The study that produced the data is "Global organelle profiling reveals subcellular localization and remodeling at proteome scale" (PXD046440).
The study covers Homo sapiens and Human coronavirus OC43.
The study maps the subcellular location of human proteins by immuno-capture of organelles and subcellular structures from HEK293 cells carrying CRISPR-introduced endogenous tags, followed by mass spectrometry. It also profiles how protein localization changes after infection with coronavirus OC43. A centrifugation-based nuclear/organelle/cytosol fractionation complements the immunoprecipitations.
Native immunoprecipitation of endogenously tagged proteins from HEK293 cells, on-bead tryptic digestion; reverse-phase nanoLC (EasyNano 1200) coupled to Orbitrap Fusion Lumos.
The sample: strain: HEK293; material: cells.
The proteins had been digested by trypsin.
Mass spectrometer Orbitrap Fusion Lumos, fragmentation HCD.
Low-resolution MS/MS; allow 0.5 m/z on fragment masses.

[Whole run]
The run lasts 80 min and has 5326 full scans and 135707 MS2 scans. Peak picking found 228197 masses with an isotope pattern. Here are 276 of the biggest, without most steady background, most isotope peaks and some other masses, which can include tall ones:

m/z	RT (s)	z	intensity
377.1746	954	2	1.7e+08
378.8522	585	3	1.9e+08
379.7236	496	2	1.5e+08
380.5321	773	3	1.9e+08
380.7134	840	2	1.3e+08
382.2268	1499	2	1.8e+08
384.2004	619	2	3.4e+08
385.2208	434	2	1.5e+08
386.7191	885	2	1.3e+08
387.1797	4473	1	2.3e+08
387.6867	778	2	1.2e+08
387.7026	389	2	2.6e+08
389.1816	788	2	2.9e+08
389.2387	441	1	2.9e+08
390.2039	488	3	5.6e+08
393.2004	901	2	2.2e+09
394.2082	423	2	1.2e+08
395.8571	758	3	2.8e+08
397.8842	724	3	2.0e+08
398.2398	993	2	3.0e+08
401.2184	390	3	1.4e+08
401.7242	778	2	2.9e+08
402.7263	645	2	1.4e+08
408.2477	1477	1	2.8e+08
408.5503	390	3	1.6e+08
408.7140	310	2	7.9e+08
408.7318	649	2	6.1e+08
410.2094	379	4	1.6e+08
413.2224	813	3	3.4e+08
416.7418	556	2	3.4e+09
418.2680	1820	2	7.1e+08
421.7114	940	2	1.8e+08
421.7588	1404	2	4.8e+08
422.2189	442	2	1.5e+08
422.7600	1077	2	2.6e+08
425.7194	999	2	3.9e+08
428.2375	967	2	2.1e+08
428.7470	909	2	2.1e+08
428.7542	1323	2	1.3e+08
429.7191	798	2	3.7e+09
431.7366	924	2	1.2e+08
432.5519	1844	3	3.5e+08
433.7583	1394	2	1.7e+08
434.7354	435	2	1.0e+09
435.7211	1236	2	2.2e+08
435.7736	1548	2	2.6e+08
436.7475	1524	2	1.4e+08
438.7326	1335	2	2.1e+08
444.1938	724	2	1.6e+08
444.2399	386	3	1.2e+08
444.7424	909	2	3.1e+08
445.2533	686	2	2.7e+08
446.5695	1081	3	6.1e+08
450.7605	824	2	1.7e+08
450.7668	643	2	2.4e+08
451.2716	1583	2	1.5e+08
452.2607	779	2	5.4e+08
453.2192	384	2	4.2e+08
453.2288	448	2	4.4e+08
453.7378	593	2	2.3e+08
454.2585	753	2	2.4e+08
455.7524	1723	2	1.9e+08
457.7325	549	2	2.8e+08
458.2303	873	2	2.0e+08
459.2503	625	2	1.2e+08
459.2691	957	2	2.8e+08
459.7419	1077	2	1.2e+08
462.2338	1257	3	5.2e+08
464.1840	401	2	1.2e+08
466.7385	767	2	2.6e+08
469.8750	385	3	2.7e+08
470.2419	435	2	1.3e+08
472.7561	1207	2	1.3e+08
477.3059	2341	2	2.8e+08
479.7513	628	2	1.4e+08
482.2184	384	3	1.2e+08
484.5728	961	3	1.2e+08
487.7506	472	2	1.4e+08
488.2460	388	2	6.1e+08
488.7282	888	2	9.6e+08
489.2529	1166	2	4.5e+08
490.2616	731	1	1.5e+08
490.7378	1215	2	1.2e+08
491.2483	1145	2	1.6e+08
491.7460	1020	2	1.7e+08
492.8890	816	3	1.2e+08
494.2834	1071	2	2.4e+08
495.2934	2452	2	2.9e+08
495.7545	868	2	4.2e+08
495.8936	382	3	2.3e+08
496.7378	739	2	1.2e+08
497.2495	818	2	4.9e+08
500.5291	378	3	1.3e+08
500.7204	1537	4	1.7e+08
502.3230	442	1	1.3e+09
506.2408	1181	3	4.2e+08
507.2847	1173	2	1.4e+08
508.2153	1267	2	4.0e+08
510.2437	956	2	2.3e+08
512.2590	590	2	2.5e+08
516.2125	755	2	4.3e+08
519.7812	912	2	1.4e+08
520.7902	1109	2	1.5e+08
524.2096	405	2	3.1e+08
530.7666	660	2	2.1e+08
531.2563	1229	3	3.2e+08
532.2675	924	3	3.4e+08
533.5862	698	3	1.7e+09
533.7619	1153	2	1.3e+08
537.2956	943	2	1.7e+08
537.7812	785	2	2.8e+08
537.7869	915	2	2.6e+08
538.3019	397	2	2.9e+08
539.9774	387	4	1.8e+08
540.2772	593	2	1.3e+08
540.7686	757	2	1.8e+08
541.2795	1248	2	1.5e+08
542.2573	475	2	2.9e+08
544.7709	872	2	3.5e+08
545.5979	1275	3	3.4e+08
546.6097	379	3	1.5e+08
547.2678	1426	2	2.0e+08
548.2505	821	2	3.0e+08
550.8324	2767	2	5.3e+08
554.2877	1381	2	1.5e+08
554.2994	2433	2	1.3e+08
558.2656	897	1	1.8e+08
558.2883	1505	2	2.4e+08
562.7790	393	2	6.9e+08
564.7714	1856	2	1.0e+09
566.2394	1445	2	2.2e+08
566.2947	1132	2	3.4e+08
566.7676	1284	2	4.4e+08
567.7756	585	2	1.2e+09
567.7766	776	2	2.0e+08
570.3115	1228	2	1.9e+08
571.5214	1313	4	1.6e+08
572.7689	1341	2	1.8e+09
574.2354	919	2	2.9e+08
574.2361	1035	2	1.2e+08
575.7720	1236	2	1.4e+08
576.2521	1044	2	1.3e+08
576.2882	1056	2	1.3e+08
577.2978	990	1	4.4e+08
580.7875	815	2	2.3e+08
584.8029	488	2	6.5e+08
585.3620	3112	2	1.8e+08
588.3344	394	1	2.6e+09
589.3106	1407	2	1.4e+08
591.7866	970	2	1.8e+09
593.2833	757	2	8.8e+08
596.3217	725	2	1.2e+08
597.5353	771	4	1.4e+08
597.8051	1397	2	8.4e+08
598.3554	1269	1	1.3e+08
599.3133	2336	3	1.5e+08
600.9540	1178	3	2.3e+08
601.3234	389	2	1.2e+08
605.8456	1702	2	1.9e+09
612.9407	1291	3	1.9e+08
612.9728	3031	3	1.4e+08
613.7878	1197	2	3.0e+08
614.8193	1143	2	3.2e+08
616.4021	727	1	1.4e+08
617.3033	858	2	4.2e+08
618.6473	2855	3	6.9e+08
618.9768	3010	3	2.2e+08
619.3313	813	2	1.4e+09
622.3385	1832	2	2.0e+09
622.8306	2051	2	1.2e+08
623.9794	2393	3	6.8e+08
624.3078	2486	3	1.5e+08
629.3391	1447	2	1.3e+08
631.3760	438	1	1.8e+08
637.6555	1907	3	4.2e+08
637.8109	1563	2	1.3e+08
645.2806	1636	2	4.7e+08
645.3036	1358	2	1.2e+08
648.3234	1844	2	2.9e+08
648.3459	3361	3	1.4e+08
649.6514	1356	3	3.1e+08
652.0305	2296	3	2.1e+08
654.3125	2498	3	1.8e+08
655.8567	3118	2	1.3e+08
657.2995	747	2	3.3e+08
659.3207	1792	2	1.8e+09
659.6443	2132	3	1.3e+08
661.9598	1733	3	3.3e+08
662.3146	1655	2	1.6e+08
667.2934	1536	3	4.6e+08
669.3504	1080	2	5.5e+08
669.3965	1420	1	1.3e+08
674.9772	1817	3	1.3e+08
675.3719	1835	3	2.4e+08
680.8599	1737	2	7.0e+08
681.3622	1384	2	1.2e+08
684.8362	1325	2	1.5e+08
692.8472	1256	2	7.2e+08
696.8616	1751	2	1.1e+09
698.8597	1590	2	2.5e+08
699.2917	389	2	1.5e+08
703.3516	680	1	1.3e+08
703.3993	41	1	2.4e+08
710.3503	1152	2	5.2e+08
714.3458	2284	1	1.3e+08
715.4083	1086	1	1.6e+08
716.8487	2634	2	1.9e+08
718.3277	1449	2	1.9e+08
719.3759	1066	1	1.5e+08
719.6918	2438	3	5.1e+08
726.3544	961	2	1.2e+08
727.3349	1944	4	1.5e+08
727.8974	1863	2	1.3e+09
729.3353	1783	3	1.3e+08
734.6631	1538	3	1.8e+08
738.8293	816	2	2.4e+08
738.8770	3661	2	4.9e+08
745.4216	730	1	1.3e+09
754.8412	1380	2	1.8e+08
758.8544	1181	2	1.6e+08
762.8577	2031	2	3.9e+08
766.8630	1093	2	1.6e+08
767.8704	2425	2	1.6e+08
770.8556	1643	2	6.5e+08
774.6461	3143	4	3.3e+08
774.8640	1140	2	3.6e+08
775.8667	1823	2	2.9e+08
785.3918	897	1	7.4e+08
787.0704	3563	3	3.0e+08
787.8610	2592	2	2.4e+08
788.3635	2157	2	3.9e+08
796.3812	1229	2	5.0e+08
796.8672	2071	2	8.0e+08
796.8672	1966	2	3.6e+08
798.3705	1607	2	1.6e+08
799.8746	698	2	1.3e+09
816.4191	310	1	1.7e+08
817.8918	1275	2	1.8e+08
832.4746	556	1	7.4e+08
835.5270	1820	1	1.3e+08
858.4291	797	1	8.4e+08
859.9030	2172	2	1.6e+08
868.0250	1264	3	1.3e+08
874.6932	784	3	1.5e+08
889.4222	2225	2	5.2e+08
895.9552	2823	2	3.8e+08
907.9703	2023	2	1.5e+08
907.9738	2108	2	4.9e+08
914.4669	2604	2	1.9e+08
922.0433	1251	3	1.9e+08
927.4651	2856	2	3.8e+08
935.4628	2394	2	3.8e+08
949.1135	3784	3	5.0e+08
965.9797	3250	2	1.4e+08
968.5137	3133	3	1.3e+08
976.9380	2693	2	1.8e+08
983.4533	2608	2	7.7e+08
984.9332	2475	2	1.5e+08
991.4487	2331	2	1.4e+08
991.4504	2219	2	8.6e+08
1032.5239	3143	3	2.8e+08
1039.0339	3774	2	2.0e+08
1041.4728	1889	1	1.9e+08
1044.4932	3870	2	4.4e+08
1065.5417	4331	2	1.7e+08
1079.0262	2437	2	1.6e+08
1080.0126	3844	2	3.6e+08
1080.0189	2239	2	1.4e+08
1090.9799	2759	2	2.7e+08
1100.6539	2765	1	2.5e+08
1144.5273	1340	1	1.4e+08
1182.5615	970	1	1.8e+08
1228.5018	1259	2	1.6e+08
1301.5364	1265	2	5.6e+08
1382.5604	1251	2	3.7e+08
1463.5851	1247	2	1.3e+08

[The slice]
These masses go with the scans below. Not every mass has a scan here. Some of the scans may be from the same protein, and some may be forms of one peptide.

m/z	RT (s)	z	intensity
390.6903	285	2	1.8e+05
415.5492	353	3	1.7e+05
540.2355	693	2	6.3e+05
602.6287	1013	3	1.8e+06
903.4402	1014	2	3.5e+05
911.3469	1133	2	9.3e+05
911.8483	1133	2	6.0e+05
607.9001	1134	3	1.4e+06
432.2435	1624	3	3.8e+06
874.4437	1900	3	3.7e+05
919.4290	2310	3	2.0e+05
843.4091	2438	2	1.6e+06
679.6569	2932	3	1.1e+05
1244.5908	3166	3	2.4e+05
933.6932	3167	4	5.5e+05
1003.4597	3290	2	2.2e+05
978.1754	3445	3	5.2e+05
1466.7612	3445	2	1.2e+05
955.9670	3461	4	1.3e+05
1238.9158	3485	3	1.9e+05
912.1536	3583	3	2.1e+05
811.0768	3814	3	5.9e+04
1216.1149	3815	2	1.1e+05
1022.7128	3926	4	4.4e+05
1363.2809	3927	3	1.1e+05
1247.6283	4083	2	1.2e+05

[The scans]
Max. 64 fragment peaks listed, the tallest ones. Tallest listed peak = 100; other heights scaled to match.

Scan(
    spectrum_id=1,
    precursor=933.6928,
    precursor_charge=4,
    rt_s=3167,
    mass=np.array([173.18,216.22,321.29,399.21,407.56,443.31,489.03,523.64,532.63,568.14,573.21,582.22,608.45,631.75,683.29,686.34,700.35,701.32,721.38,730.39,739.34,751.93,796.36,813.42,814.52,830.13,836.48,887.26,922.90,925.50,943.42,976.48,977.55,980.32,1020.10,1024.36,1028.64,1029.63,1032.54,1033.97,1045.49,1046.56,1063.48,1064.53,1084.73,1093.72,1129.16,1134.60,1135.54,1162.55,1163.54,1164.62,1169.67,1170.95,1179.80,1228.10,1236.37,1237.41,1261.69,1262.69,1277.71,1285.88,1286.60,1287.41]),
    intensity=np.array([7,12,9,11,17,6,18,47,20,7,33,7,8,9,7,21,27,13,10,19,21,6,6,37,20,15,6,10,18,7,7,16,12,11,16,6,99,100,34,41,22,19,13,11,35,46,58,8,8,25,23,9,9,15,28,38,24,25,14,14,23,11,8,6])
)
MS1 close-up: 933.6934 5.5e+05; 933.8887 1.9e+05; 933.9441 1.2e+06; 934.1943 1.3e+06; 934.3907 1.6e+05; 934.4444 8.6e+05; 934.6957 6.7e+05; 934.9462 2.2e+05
Assignment: RNGDGSLLYSVVNTAEPDADEEETHPVDLSSLSSK (secure)
Protein: Bromodomain-containing protein 9 (BRD9, Q9H8M2)
Ions assigned: 216.22: y2-H2O; 321.29: y3; 407.56: b8++; 443.31: b4; 489.03: b9++; 532.63: b10++; 608.45: y6; 683.29: b7-NH3; 686.34: y19+++; 700.35: b7; 701.32: b7 M+1; 721.38: y7; 739.34: b14++; 796.36: b8-NH3; 813.42: b8; 814.52: b8 M+1; 836.48: y8; 887.26: b17++ or y16++; 922.90: y17++; 976.48: b9; 977.55: b9 M+1; 980.32: y18++ or b19++; 1028.64: y19++; 1032.54: y10; 1045.49: b10-H2O; 1063.48: b10; 1064.53: b10 M+1; 1134.60: a11; 1135.54: y32+++; 1162.55: b11; 1163.54: b11 M+1; 1169.67: y11; 1236.37: y23++; 1261.69: b12; 1285.88: y24++

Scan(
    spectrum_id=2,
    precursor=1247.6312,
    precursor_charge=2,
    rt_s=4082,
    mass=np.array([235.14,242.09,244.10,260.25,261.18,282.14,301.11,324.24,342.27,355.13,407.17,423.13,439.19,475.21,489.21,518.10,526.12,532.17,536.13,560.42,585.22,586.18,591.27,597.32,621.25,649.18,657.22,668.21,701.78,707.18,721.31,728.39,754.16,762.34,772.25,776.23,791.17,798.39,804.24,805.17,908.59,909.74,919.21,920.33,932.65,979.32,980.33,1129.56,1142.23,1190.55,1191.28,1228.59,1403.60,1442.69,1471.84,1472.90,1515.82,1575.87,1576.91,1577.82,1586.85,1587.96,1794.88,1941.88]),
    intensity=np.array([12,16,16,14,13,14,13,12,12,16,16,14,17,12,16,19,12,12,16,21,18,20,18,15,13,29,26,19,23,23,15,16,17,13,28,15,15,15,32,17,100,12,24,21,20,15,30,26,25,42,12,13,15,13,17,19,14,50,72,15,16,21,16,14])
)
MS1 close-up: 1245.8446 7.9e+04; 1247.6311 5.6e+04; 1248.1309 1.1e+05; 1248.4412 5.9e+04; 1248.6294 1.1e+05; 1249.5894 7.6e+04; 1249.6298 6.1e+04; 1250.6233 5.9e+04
Assignment: DPHGFFAFPVTDAIAPGYSMIIK (probable)
Protein: Bromodomain-containing protein 9 (BRD9, Q9H8M2)
Ions assigned: 242.09: y2-H2O; 260.25: y2; 355.13: y3-H2O; 407.17: b4; 526.12: a5; 536.13: b5-H2O; 591.27: y5; 701.78: b13++; 754.16: b7-H2O or y6; 772.25: b7; 908.59: y8; 909.74: y8 M+1; 919.21: b8; 979.32: y9; 1190.55: y22++; 1515.82: b14; 1575.87: y15; 1586.85: b15

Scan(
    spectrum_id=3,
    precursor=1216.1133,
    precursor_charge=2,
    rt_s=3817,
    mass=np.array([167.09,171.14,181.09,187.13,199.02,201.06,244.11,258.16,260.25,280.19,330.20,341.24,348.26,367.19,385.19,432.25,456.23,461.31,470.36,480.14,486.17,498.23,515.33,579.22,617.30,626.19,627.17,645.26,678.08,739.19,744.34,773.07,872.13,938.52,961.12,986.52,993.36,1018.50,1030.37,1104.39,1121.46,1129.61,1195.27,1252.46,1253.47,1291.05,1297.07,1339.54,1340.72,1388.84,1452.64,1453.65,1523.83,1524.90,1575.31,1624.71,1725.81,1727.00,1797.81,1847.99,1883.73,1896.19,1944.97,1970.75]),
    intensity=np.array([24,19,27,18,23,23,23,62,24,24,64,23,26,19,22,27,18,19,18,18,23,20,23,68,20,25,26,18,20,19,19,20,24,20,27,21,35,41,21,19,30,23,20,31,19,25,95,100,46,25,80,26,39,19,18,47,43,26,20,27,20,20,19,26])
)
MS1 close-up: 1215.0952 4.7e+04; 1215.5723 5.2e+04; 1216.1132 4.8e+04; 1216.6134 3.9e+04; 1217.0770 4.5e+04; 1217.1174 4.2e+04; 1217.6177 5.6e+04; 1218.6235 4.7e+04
Assignment: VTFLSSATTALSMQNNSVFGDLK (secure)
Protein: Bromodomain-containing protein 9 (BRD9, Q9H8M2)
Ions assigned: 201.06: b2; 260.25: y2; 330.20: b3-H2O; 348.26: b3; 432.25: y4; 461.31: b4; 579.22: y5; 617.30: b6-H2O; 627.17: y11++; 678.08: y6 or a7; 993.36: y9; 1104.39: y10-NH3; 1121.46: y10; 1252.46: y11; 1253.47: y11 M+1; 1339.54: y12; 1340.72: y12 M+1; 1452.64: y13; 1453.65: y13 M+1; 1523.83: y14; 1524.90: y14 M+1; 1624.71: y15; 1725.81: y16; 1727.00: y16 M+1; 1883.73: y18; 1970.75: y19

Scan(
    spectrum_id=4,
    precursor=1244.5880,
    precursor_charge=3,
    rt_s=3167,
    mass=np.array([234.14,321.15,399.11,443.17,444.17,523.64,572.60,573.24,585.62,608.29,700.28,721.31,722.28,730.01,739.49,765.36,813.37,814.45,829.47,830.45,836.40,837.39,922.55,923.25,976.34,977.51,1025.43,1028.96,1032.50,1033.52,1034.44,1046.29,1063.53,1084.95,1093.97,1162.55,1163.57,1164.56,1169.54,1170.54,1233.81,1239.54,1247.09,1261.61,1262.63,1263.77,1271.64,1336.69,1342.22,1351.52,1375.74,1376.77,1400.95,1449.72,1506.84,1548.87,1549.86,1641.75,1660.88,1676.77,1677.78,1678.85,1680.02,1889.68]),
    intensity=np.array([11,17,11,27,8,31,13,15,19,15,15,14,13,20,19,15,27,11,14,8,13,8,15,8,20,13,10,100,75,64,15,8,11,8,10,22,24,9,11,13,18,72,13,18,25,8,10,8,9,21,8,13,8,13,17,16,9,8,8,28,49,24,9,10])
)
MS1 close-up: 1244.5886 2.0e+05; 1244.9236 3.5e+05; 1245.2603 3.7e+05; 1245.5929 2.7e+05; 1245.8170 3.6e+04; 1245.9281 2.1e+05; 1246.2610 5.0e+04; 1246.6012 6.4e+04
Same neutral mass as scan 1, in a different charge state and at about the same time. Shared peaks include scan 1's b12, y3, y6, y7, y8, y10, y11 and y17++.
Assignment: RNGDGSLLYSVVNTAEPDADEEETHPVDLSSLSSK (secure)
Protein: Bromodomain-containing protein 9 (BRD9, Q9H8M2)
Ions assigned: 234.14: y2; 321.15: y3; 443.17: b4; 444.17: b4 M+1; 608.29: y6; 700.28: b7; 721.31: y7; 765.36: y14++ or b15-H2O++; 813.37: b8; 814.45: b8 M+1; 829.47: y15++; 836.40: y8; 837.39: y8 M+1; 922.55: y17++; 976.34: b9; 977.51: b9 M+1; 1028.96: y19++ or b20-H2O++; 1032.50: y10; 1063.53: b10; 1093.97: b21-NH3++ or b21-H2O++; 1162.55: b11; 1169.54: y11; 1261.61: b12; 1375.74: b13; 1676.77: b16

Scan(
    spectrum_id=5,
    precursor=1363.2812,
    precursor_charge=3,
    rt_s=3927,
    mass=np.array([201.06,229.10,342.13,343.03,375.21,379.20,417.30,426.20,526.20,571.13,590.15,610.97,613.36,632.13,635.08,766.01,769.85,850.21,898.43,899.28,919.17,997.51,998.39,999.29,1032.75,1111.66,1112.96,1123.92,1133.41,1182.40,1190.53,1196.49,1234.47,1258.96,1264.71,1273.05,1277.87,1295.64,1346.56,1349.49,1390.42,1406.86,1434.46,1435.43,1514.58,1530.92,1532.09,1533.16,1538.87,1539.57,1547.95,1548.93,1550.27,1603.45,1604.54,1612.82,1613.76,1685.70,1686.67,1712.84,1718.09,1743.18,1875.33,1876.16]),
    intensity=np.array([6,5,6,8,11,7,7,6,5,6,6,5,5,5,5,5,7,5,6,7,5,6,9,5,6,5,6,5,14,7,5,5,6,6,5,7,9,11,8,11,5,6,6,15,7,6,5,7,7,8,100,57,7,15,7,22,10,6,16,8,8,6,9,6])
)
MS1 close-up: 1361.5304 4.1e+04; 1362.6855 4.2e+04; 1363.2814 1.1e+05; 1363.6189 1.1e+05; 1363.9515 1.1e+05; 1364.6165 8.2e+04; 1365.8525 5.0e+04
Assignment: EVISC[Carbamidomethyl]MFEPEGNAC[Carbamidomethyl]SLTDSTAEEHVLALVEHAADEAR (uncertain)
Protein: Bromodomain-containing protein 9 (BRD9, Q9H8M2), if the peptide is right
Ions assigned: 201.06: a2; 342.13: b3; 375.21: y3; 632.13: y6; 766.01: y14++; 898.43: y8; 899.28: y25+++; 997.51: y9; 1530.92: y14; 1532.09: y14 M+1

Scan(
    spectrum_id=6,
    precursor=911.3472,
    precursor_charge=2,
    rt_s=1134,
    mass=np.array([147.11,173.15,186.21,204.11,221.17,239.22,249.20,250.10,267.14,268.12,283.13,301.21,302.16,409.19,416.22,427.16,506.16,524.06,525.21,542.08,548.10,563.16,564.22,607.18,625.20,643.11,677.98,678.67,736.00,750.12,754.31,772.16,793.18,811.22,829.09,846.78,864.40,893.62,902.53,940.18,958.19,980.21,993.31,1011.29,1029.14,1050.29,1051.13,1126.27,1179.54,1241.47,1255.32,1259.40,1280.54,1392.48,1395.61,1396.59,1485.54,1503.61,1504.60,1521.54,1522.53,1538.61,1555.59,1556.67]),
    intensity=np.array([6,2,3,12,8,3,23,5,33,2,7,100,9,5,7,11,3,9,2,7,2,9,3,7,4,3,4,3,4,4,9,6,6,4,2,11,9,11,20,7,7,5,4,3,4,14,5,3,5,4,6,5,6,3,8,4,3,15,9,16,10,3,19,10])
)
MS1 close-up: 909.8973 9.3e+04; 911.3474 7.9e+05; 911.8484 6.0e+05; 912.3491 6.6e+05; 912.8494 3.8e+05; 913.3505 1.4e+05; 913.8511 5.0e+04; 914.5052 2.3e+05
Assignment: EHC[Carbamidomethyl]DTEGEADDFDPGK (secure)
Protein: Bromodomain-containing protein 9 (BRD9, Q9H8M2)
Ions assigned: 147.11: y1; 186.21: y2-H2O; 204.11: y2; 239.22: a2; 249.20: b2-H2O; 267.14: b2; 283.13: y3-H2O; 301.21: y3; 409.19: b3-H2O; 416.22: y4; 427.16: b3; 524.06: b4-H2O; 525.21: b4-H2O M+1; 542.08: b4; 563.16: y5; 564.22: y5 M+1; 625.20: b5-H2O; 643.11: b5; 754.31: b6-H2O; 772.16: b6; 811.22: b7-H2O; 846.78: y15++; 864.40: y8; 902.53: precursor-H2O++; 958.19: b8; 993.31: y9; 1011.29: b9-H2O; 1050.29: y10; 1051.13: y10 M+1; 1179.54: y11; 1241.47: b11-H2O; 1259.40: b11; 1280.54: y12; 1395.61: y13; 1396.59: y13 M+1; 1503.61: b13-H2O; 1504.60: b13-H2O M+1; 1521.54: b13; 1522.53: b13 M+1; 1538.61: y14-NH3; 1555.59: y14; 1556.67: y14 M+1

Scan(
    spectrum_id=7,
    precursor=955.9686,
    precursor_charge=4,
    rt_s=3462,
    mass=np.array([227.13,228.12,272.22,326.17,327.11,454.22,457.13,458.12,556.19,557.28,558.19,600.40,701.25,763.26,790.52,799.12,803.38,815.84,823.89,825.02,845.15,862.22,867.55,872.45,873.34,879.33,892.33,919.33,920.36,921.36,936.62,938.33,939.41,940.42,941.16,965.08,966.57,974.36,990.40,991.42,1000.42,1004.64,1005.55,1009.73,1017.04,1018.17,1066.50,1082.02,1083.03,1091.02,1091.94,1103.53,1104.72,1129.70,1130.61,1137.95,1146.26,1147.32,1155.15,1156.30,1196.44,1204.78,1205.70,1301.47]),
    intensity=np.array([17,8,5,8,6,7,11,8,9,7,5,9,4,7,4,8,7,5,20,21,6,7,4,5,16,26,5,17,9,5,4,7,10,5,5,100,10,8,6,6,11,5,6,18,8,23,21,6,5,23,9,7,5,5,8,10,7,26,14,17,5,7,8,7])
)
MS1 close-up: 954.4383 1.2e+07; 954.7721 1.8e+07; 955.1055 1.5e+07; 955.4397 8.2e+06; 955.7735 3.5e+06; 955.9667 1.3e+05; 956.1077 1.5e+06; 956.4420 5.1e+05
Assignment: HFAC[Carbamidomethyl]EQNLLSRPDGSASFLQGDTSVLAGVYGPAEVK (probable)
Protein: Exosome complex component RRP46 (EXOSC5, Q9NQT4)
Ions assigned: 272.22: y5++; 600.40: y6; 763.26: y7; 919.33: y9; 920.36: y9 M+1; 990.40: y10; 1000.42: b8; 1009.73: b18++; 1066.50: b19++; 1103.53: y11; 1104.72: y11 M+1; 1156.30: y33+++

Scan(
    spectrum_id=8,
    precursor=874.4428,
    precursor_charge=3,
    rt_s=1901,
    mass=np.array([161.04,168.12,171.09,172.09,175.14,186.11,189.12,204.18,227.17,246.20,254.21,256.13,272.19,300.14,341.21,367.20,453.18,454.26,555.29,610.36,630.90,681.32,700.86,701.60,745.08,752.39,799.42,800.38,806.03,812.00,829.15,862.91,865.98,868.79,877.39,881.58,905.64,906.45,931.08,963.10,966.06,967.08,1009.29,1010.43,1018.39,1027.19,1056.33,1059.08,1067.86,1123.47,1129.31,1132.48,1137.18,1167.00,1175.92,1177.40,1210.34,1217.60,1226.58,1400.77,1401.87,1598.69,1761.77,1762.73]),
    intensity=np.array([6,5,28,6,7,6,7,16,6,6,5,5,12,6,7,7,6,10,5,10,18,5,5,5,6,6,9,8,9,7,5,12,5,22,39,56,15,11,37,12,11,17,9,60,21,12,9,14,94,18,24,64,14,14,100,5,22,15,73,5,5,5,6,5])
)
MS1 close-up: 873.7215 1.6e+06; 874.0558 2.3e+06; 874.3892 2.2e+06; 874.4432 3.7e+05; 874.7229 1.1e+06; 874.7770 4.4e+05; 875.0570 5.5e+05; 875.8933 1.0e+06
Assignment: AGGGGGGGVQNGPPASPTLAHEAAPLPAGR (probable)
Protein: MAP/microtubule affinity-regulating kinase 4 (MARK4, Q96L34)
Ions assigned: 168.12: b3-H2O; 175.14: y1; 186.11: b3; 272.19: a5; 300.14: b5; 341.21: y7++; 453.18: b8-H2O; 610.36: y6; 700.86: y14++; 752.39: y8; 877.39: y18++; 881.58: y9; 905.64: y19++; 1018.39: y10; 1400.77: y14

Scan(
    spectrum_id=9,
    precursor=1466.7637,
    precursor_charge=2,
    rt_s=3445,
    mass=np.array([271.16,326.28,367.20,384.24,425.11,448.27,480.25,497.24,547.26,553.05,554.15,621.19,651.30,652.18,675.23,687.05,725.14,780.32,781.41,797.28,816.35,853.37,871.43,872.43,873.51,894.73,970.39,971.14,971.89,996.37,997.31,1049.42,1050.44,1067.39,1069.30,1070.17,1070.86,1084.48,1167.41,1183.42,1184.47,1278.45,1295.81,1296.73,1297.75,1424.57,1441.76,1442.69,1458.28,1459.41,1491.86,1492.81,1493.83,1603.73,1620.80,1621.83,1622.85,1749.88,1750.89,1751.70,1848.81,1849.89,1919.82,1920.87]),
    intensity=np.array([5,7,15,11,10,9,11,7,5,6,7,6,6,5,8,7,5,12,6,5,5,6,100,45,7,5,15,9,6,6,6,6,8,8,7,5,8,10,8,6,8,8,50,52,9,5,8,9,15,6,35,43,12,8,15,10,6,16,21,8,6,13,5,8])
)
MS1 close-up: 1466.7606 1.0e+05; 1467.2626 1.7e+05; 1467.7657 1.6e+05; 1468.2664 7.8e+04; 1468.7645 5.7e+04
Assignment: QAALLGNEDTAVEEPVPEVVPVQVETAK (secure)
Protein: Bromodomain-containing protein 9 (BRD9, Q9H8M2)
Ions assigned: 271.16: b3; 367.20: b4-NH3; 384.24: b4; 448.27: y4; 480.25: b5-NH3; 497.24: b5; 547.26: y5; 554.15: b6; 651.30: b7-NH3; 675.23: y6; 780.32: b8-NH3; 781.41: b8-NH3 M+1; 797.28: b8; 853.37: y8-H2O; 871.43: y8; 872.43: y8 M+1; 970.39: y9; 996.37: b10-NH3; 1067.39: b11-NH3; 1084.48: b11; 1183.42: b12; 1295.81: y12; 1424.57: b14-NH3; 1441.76: b14; 1442.69: b14 M+1; 1491.86: y14; 1603.73: y15-NH3; 1620.80: y15; 1621.83: y15 M+1; 1749.88: y16; 1750.89: y16 M+1; 1848.81: y17; 1919.82: y18; 1920.87: y18 M+1

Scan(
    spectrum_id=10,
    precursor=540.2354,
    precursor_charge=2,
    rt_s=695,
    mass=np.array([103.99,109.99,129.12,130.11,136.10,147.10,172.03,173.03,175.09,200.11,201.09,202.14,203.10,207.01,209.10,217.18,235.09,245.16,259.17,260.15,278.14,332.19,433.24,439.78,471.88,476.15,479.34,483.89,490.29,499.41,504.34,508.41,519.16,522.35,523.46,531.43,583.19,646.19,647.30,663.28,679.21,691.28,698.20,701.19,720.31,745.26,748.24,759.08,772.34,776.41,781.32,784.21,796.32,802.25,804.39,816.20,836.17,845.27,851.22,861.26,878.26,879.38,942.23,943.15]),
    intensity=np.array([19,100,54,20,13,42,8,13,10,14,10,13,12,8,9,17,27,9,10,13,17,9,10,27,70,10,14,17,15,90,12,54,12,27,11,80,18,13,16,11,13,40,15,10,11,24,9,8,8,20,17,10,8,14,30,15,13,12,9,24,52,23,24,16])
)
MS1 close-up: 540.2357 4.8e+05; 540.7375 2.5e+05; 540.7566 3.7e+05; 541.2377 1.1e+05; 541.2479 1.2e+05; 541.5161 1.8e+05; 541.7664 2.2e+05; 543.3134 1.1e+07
Assignment: HPM[Oxidation]DFGTMK (secure)
Protein: Bromodomain-containing protein 9 (BRD9, Q9H8M2)
Ions assigned: 103.99: Imm-M; 129.12: y1-H2O; 147.10: y1; 207.01: a2; 217.18: b2-H2O; 235.09: b2; 260.15: y2-H2O; 278.14: y2; 471.88: y8++; 531.43: precursor-H2O++; 583.19: y5; 698.20: y6; 701.19: b6; 784.21: b7-H2O; 802.25: b7; 845.27: y7

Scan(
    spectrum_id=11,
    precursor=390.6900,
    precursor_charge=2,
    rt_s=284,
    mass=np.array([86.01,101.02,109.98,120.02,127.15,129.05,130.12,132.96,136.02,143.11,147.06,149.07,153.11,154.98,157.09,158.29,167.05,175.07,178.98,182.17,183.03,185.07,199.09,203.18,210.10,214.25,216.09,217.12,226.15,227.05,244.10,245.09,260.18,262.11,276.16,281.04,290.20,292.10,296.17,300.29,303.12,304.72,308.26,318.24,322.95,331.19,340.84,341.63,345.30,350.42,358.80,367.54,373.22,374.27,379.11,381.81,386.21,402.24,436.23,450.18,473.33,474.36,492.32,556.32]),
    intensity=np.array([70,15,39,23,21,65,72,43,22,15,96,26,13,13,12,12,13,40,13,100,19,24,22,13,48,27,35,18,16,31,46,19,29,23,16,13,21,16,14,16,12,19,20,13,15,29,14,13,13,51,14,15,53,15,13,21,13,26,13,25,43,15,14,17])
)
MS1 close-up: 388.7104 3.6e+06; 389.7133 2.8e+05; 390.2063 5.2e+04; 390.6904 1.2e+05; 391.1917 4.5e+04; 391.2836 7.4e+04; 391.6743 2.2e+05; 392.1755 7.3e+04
Assignment: C[Carbamidomethyl]M[Oxidation]AAALK (secure)
Protein: 3-oxoacyl-[acyl-carrier-protein] synthase, mitochondrial (OXSM, Q9NWU1)
Ions assigned: 86.01: Imm-L/I; 129.05: y1-H2O; 132.96: a1; 147.06: y1; 260.18: y2; 331.19: y3; 379.11: b3; 381.81: precursor-H2O++; 402.24: y4; 450.18: b4; 473.33: y5; 474.36: y5 M+1

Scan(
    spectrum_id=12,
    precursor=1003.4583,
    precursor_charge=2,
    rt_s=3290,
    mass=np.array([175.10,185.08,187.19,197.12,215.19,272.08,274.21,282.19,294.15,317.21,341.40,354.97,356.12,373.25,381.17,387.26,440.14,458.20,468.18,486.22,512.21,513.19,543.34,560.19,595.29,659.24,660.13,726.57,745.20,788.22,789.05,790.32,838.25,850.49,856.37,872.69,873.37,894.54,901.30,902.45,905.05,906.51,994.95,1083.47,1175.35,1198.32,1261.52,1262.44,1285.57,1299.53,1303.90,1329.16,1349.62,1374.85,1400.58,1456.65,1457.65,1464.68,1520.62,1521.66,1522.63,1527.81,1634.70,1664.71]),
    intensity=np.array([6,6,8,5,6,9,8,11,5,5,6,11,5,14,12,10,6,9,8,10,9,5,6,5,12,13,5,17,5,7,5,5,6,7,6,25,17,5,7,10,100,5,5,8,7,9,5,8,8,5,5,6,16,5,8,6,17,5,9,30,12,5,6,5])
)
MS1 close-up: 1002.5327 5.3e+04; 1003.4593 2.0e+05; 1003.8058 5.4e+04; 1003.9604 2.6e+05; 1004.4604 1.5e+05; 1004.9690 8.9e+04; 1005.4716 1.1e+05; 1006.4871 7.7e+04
Assignment: VGDTLGDSSSSVLEFMSM[Oxidation]K (secure)
Protein: Bromodomain-containing protein 9 (BRD9, Q9H8M2)
Ions assigned: 272.08: b3; 294.15: y2; 373.25: b4; 381.17: y3; 458.20: a5; 468.18: b5-H2O; 486.22: b5; 512.21: y4; 543.34: b6; 659.24: y5; 660.13: y5 M+1; 745.20: b8; 788.22: y6; 1261.52: y11; 1520.62: y14

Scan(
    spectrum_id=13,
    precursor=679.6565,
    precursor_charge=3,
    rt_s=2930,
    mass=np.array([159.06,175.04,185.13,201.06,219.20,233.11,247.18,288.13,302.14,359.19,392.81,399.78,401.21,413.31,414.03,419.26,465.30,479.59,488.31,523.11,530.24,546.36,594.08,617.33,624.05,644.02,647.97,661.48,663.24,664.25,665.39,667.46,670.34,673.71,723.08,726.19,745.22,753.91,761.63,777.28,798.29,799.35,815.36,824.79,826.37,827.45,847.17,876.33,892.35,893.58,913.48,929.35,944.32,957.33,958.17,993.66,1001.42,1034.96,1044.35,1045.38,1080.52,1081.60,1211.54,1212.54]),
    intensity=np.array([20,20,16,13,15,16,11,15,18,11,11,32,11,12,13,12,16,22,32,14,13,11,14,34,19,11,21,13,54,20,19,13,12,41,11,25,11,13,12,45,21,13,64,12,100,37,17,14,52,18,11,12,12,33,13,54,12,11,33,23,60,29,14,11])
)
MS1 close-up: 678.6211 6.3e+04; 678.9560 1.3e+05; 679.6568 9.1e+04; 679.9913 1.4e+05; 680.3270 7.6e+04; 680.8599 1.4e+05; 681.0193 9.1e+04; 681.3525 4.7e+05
Assignment: YRVPFYMSTDC[Carbamidomethyl]ESILR (secure)
Protein: MAP/microtubule affinity-regulating kinase 4 (MARK4, Q96L34)
Ions assigned: 175.04: y1; 288.13: y2; 302.14: b2-H2O; 401.21: y3; 419.26: b3; 488.31: y4; 523.11: b8++; 617.33: y5; 663.24: b5; 664.25: b5 M+1; 673.71: precursor-H2O+++; 761.63: y12++; 777.28: y6; 826.37: b6; 827.45: b6 M+1; 892.35: y7; 957.33: b7; 958.17: b7 M+1; 993.66: y8; 1044.35: b8; 1045.38: b8 M+1; 1080.52: y9; 1081.60: y9 M+1; 1211.54: y10; 1212.54: y10 M+1

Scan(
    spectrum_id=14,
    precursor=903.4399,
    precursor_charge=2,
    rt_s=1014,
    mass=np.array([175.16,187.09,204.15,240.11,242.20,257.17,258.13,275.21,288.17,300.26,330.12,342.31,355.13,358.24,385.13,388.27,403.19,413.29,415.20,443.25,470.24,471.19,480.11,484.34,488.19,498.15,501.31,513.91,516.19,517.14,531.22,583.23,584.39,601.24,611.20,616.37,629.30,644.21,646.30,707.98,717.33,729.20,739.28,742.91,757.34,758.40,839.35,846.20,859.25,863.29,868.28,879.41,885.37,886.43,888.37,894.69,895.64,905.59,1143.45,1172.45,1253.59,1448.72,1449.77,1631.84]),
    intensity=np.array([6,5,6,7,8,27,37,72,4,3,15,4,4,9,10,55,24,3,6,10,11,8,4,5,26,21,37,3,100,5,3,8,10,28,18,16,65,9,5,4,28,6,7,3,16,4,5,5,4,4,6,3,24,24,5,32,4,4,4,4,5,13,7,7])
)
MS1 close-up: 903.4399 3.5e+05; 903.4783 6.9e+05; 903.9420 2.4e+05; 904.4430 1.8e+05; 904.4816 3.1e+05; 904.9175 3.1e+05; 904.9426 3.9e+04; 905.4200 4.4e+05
Assignment: GGSRPSSNLSSLSNASER (secure)
Protein: Bromodomain-containing protein 9 (BRD9, Q9H8M2)
Ions assigned: 175.16: y1; 330.12: a4; 358.24: b4; 516.19: b11++; 601.24: a7; 611.20: b7-H2O; 629.30: b7; 646.30: y6-NH3; 839.35: b9-NH3; 863.29: y8; 894.69: precursor-H2O++; 1143.45: b12; 1448.72: y14; 1449.77: y14 M+1; 1631.84: b17

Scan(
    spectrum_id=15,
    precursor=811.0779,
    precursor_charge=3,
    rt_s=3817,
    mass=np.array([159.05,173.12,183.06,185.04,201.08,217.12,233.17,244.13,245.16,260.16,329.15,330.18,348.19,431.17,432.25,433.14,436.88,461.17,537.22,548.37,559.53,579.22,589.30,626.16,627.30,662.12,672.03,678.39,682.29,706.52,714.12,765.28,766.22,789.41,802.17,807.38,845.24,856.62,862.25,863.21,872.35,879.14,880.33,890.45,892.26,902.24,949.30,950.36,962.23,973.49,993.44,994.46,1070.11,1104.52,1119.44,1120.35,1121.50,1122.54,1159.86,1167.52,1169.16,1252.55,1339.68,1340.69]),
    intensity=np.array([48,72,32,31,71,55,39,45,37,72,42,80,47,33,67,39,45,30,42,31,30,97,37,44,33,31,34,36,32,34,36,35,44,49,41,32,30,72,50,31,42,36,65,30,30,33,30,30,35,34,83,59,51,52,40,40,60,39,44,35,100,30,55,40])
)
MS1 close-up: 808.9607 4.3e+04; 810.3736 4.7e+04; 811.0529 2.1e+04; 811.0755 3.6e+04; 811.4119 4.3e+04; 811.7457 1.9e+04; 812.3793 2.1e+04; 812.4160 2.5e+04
The same neutral mass as scan 3, in a different charge state and at about the same time. The peaks in common include that scan's b4, y2, y4, y5, y9, y10, y11 and y12.
Assignment: VTFLSSATTALSMQNNSVFGDLK (secure)
Protein: Bromodomain-containing protein 9 (BRD9, Q9H8M2)
Ions assigned: 173.12: a2; 183.06: b2-H2O; 201.08: b2; 260.16: y2; 330.18: b3-H2O; 348.19: b3; 432.25: y4; 461.17: b4; 548.37: b5; 579.22: y5; 678.39: y6; 765.28: y7; 789.41: b8-H2O; 807.38: b8; 890.45: b9-H2O; 993.44: y9; 994.46: y9 M+1; 1121.50: y10; 1122.54: y10 M+1; 1252.55: y11; 1339.68: y12; 1340.69: y12 M+1

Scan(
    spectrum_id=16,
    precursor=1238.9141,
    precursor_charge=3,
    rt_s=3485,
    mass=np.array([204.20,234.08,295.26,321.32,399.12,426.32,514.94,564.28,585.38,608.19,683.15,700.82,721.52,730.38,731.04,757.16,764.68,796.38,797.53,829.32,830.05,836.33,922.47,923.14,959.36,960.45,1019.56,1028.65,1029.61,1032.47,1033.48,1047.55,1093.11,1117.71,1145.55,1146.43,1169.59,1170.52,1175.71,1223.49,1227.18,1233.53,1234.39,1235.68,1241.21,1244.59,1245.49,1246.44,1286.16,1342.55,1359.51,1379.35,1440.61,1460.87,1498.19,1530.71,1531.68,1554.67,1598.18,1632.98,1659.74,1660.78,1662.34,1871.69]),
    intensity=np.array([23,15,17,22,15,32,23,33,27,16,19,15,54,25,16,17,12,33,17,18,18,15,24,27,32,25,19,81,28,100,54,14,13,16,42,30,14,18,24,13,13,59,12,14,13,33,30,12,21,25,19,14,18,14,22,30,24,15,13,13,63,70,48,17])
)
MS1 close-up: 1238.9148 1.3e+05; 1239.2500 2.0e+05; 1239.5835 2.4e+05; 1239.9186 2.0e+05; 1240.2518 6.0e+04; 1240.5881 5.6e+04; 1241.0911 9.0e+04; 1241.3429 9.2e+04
Against scan 1, this peptide measures about 17.02 Da lighter. The peaks in common include scan 1's y6, y7, y8, y10, y11, y17++ and y19++. Shifted by that mass, divided by the ion's charge: that scan's b4 to 426.32, b7 to 683.15, b8 to 796.38, b8++ to 399.12, b9 to 959.36.
Assignment: RN[Ammonia-loss]GDGSLLYSVVNTAEPDADEEETHPVDLSSLSSK (favoured)
Protein: Bromodomain-containing protein 9 (BRD9, Q9H8M2), if the peptide is right
Ions assigned: 234.08: y2; 399.12: b8++; 426.32: b4; 585.38: y11++; 608.19: y6; 683.15: b7; 700.82: y13++; 721.52: y7; 730.38: b14++; 796.38: b8; 797.53: b8 M+1; 829.32: y15++; 836.33: y8; 922.47: y17++; 959.36: b9; 1019.56: y19-H2O++; 1028.65: y19++; 1032.47: y10; 1033.48: y10 M+1; 1093.11: y20++; 1145.55: b11; 1146.43: b11 M+1; 1169.59: y11; 1170.52: y22-NH3++ or y22-H2O++; 1223.49: b23++; 1227.18: y23-H2O++; 1244.59: b12; 1245.49: b12 M+1; 1342.55: b25++; 1440.61: b27++; 1530.71: b15; 1531.68: b15 M+1; 1554.67: b29++; 1598.18: b30++; 1659.74: b16; 1660.78: b16 M+1

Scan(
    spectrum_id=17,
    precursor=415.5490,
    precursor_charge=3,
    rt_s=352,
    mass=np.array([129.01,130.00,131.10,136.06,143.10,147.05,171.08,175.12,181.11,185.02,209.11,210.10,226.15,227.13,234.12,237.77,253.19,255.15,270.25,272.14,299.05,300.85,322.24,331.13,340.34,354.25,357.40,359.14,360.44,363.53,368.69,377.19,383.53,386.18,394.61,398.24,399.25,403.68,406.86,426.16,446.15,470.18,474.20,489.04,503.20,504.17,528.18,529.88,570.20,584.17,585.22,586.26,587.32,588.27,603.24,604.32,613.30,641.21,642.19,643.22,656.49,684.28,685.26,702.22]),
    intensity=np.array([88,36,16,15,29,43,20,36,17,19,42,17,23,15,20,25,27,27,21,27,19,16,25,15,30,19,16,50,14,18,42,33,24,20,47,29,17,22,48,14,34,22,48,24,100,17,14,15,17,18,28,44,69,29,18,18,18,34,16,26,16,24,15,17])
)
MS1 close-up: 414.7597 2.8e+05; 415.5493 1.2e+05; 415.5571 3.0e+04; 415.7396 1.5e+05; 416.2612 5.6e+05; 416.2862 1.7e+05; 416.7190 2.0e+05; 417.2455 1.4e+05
Assignment: IRAENGTGSSPR (secure)
Protein: Exosome complex component RRP46 (EXOSC5, Q9NQT4)
Ions assigned: 175.12: y1; 272.14: y2; 331.13: y7++; 359.14: y3; 446.15: y4; 470.18: b4; 503.20: y5; 504.17: y5 M+1; 584.17: b5; 641.21: b6; 642.19: b6 M+1

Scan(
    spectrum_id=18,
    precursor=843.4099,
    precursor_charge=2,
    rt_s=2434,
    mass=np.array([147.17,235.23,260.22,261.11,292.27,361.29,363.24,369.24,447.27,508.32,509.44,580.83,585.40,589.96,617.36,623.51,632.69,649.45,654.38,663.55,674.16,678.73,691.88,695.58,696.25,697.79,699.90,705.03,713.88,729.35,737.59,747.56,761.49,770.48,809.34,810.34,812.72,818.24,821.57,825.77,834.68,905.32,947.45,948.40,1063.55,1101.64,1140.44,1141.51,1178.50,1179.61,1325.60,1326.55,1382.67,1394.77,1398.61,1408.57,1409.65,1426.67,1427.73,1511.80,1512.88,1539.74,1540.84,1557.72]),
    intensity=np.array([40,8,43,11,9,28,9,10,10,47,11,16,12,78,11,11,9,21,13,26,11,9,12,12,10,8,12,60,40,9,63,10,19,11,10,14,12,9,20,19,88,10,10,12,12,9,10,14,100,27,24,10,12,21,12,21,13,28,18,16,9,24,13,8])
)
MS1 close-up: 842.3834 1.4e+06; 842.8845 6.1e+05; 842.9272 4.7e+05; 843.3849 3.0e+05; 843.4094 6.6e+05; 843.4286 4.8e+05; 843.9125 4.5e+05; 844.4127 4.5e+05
Assignment: QMTFKTKC[Carbamidomethyl]NTPAMK (probable)
Protein: Serine/threonine-protein kinase haspin (HASPIN, Q8TF76)
Ions assigned: 147.17: y1; 260.22: b2; 361.29: b3; 508.32: b4; 509.44: b4 M+1; 589.96: y10++; 663.55: y11++; 705.03: b12++ or y12-H2O++; 713.88: y12++; 737.59: b6; 770.48: b13++ or y13-H2O++; 821.57: y7; 834.68: precursor-H2O++; 1178.50: y10; 1179.61: y10 M+1; 1325.60: y11; 1326.55: y11 M+1; 1426.67: y12; 1427.73: y12 M+1; 1539.74: b13; 1540.84: b13 M+1; 1557.72: y13

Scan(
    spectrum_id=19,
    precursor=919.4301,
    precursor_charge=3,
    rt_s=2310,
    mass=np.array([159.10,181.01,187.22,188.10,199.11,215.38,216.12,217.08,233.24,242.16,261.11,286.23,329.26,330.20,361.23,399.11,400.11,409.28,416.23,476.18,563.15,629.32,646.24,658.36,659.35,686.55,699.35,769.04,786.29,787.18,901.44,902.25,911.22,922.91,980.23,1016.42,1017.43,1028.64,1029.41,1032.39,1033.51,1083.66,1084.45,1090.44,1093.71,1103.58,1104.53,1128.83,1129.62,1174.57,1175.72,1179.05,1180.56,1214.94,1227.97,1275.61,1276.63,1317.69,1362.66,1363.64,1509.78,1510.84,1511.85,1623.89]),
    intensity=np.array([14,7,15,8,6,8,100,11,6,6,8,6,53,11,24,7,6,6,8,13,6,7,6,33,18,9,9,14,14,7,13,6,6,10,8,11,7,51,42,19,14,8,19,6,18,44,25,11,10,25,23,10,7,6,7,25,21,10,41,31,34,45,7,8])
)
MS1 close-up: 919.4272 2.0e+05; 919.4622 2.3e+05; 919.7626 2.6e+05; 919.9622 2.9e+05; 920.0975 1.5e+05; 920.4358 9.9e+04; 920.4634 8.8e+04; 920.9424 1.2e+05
Compared with scan 1, this peptide measures about 975.47 Da lighter. Shared peaks include that scan's y10, y17++ and y19++. Moved by the same mass: scan 1's b11 to 187.22 (b2 here), b12 to 286.23 (b3 here).
Assignment: SVVNTAEPDADEEETHPVDLSSLSSK (favoured)
Protein: Bromodomain-containing protein 9 (BRD9, Q9H8M2), if the peptide is right
Ions assigned: 159.10: a2; 187.22: b2; 216.12: y2-H2O; 261.11: y5++; 286.23: b3; 361.23: y7++; 416.23: y4-H2O; 911.22: b17++; 922.91: y17++; 980.23: y18++; 1028.64: y19++; 1032.39: y10; 1033.51: y10 M+1; 1084.45: y20-NH3++ or y20-H2O++; 1128.83: y21++; 1179.05: y22++

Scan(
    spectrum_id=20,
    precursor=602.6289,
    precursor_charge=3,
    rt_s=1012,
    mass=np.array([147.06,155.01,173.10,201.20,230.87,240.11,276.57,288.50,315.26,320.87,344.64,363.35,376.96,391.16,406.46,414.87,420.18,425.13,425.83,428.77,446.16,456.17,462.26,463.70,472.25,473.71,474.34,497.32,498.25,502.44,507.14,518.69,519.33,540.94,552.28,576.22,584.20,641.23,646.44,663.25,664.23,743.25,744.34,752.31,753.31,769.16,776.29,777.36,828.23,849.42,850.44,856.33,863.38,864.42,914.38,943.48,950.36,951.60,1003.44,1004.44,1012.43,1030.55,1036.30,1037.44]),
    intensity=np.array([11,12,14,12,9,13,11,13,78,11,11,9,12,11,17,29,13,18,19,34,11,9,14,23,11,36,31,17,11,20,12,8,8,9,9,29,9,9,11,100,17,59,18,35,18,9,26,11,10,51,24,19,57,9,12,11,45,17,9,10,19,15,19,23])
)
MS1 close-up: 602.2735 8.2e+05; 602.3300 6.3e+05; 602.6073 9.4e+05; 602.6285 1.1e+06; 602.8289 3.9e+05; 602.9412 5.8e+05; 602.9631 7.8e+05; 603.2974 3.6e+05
Assignment: GGSRPSSNLSSLSNASER (secure)
Protein: Bromodomain-containing protein 9 (BRD9, Q9H8M2)
Ions assigned: 315.26: b7++; 391.16: y3; 428.77: b9++; 462.26: y4; 472.25: b10++; 576.22: y5; 663.25: y6; 664.23: y6 M+1; 743.25: b8; 744.34: b8 M+1; 752.31: b16++; 776.29: y7; 777.36: y7 M+1; 856.33: b9; 863.38: y8; 864.42: y8 M+1; 943.48: b10; 950.36: y9; 1012.43: b11-H2O; 1030.55: b11

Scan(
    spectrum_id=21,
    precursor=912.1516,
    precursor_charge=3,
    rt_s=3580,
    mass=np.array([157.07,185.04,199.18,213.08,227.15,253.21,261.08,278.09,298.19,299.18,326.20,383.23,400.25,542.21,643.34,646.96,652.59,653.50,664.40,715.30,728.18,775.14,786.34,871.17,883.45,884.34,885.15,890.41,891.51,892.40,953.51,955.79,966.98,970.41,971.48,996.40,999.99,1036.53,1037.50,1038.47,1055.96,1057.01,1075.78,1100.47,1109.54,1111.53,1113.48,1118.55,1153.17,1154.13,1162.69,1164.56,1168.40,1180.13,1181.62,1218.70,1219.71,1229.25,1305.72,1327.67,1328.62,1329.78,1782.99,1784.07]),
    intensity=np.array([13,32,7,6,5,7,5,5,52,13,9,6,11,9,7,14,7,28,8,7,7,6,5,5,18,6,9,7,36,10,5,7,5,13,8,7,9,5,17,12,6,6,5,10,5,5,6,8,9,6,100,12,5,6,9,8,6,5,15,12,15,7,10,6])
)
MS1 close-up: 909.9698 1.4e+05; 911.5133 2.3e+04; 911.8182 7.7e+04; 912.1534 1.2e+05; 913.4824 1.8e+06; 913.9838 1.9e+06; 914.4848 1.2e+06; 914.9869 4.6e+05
Assignment: AILLPDLSEPNNEPLFSPASEVPRK picked at isotope +1 (probable)
Protein: Protein ELYS (AHCTF1, Q8WYP5)
Ions assigned: 157.07: a2; 185.04: b2; 298.19: b3; 400.25: y3; 664.40: y12++; 715.30: y6; 775.14: y21+++; 883.45: y8; 884.34: y8 M+1; 891.51: y16++; 953.51: y9-NH3; 970.41: y9; 971.48: y9 M+1; 999.99: y18++; 1055.96: y19++; 1100.47: y10-NH3; 1113.48: y20++; 1118.55: b21++; 1153.17: y21-H2O++; 1218.70: y22++; 1327.67: y12

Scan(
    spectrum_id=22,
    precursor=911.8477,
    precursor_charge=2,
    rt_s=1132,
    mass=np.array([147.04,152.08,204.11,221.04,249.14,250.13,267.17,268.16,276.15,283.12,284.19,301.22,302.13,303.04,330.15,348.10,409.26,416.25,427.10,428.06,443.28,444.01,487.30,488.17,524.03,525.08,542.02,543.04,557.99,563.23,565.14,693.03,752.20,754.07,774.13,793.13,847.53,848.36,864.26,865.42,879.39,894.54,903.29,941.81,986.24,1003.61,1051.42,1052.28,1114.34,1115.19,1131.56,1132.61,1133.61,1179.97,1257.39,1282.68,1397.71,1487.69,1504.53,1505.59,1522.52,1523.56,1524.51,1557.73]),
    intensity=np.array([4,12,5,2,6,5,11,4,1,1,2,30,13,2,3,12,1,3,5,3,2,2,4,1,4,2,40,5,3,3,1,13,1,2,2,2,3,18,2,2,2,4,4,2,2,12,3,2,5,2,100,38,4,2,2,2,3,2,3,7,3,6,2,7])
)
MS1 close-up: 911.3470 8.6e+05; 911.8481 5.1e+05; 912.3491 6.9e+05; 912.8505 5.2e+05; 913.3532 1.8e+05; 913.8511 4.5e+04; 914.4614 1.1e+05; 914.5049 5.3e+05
Assignment: EHC[Carbamidomethyl]DTEGEADDFDPGK picked at isotope +1 (secure)
Protein: Bromodomain-containing protein 9 (BRD9, Q9H8M2)
Ions assigned: 147.04: y1; 204.11: y2; 249.14: b2-H2O; 267.17: b2; 283.12: y3-H2O; 284.19: y3-NH3; 301.22: y3; 416.25: y4; 427.10: b3; 524.03: b4-H2O; 542.02: b4; 543.04: b4 M+1; 563.23: y5

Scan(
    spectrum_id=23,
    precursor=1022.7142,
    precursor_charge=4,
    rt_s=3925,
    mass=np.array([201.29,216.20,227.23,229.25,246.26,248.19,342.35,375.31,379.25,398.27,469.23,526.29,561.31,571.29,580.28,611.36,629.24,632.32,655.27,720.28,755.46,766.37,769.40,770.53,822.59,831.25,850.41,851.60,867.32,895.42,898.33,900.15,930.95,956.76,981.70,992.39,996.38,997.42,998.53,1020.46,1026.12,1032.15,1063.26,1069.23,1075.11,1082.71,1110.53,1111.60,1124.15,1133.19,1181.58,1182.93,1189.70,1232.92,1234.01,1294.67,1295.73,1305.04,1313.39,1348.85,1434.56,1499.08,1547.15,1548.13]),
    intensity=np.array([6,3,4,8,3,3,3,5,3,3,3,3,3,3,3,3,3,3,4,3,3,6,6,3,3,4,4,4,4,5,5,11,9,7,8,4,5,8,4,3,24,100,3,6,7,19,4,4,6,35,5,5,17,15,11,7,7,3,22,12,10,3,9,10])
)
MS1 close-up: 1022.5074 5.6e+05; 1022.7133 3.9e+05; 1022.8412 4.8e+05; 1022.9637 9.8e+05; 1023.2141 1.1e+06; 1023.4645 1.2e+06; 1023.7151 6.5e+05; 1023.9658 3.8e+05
Assignment: EVISC[Carbamidomethyl]MFEPEGNAC[Carbamidomethyl]SLTDSTAEEHVLALVEHAADEAR (secure)
Protein: Bromodomain-containing protein 9 (BRD9, Q9H8M2)
Ions assigned: 246.26: y2; 342.35: b3; 375.31: y3; 561.31: y5; 571.29: b5-H2O; 632.32: y6; 720.28: b6; 769.40: y7; 770.53: y7 M+1; 867.32: b7; 898.33: y8; 930.95: y17++; 996.38: b8; 997.42: y9; 998.53: y9 M+1; 1110.53: y10; 1181.58: y11; 1232.92: y23++; 1294.67: y12; 1295.73: y12 M+1; 1547.15: y29++

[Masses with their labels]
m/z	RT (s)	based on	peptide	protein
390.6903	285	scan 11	C[Carbamidomethyl]M[Oxidation]AAALK	OXSM
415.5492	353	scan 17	IRAENGTGSSPR	EXOSC5
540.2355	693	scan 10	HPM[Oxidation]DFGTMK	BRD9
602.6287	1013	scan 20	GGSRPSSNLSSLSNASER	BRD9
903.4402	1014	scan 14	GGSRPSSNLSSLSNASER	BRD9
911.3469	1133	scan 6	EHC[Carbamidomethyl]DTEGEADDFDPGK	BRD9
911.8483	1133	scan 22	EHC[Carbamidomethyl]DTEGEADDFDPGK picked at isotope +1	BRD9
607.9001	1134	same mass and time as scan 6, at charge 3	EHC[Carbamidomethyl]DTEGEADDFDPGK	BRD9
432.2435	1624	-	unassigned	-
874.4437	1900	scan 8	AGGGGGGGVQNGPPASPTLAHEAAPLPAGR	MARK4
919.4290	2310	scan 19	SVVNTAEPDADEEETHPVDLSSLSSK (uncertain)	BRD9, if the peptide is right
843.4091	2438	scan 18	QMTFKTKC[Carbamidomethyl]NTPAMK	HASPIN
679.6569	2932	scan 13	YRVPFYMSTDC[Carbamidomethyl]ESILR	MARK4
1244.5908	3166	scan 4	RNGDGSLLYSVVNTAEPDADEEETHPVDLSSLSSK	BRD9
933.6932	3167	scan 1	RNGDGSLLYSVVNTAEPDADEEETHPVDLSSLSSK	BRD9
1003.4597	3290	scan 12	VGDTLGDSSSSVLEFMSM[Oxidation]K	BRD9
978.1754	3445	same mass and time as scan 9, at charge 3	QAALLGNEDTAVEEPVPEVVPVQVETAK	BRD9
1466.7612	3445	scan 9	QAALLGNEDTAVEEPVPEVVPVQVETAK	BRD9
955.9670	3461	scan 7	HFAC[Carbamidomethyl]EQNLLSRPDGSASFLQGDTSVLAGVYGPAEVK	EXOSC5
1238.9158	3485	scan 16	RN[Ammonia-loss]GDGSLLYSVVNTAEPDADEEETHPVDLSSLSSK (uncertain)	BRD9, if the peptide is right
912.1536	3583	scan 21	AILLPDLSEPNNEPLFSPASEVPRK picked at isotope +1	AHCTF1
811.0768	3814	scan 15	VTFLSSATTALSMQNNSVFGDLK	BRD9
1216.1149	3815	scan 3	VTFLSSATTALSMQNNSVFGDLK	BRD9
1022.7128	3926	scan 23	EVISC[Carbamidomethyl]MFEPEGNAC[Carbamidomethyl]SLTDSTAEEHVLALVEHAADEAR	BRD9
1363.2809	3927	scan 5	EVISC[Carbamidomethyl]MFEPEGNAC[Carbamidomethyl]SLTDSTAEEHVLALVEHAADEAR (uncertain)	BRD9, if the peptide is right
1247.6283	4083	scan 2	DPHGFFAFPVTDAIAPGYSMIIK	BRD9

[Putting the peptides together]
- Scans 1, 2, 3, 4, 6, 9, 10, 12, 14, 15, 20, 22 and 23: 9 peptides of Bromodomain-containing protein 9 (BRD9, Q9H8M2). These scans cover residues 99-114, 156-187, 240-267, 275-311, 328-362, 380-402, 475-493 and 542-559 of its 597 residues. Scans 5, 16 and 19 may belong here too.
- Scans 7 and 17: 2 peptides of Exosome complex component RRP46 (EXOSC5, Q9NQT4). These scans cover residues 11-22 and 30-65 of its 235 residues.
- Scans 8 and 13: 2 peptides of MAP/microtubule affinity-regulating kinase 4 (MARK4, Q96L34). These scans cover residues 273-288 and 579-608 of its 752 residues.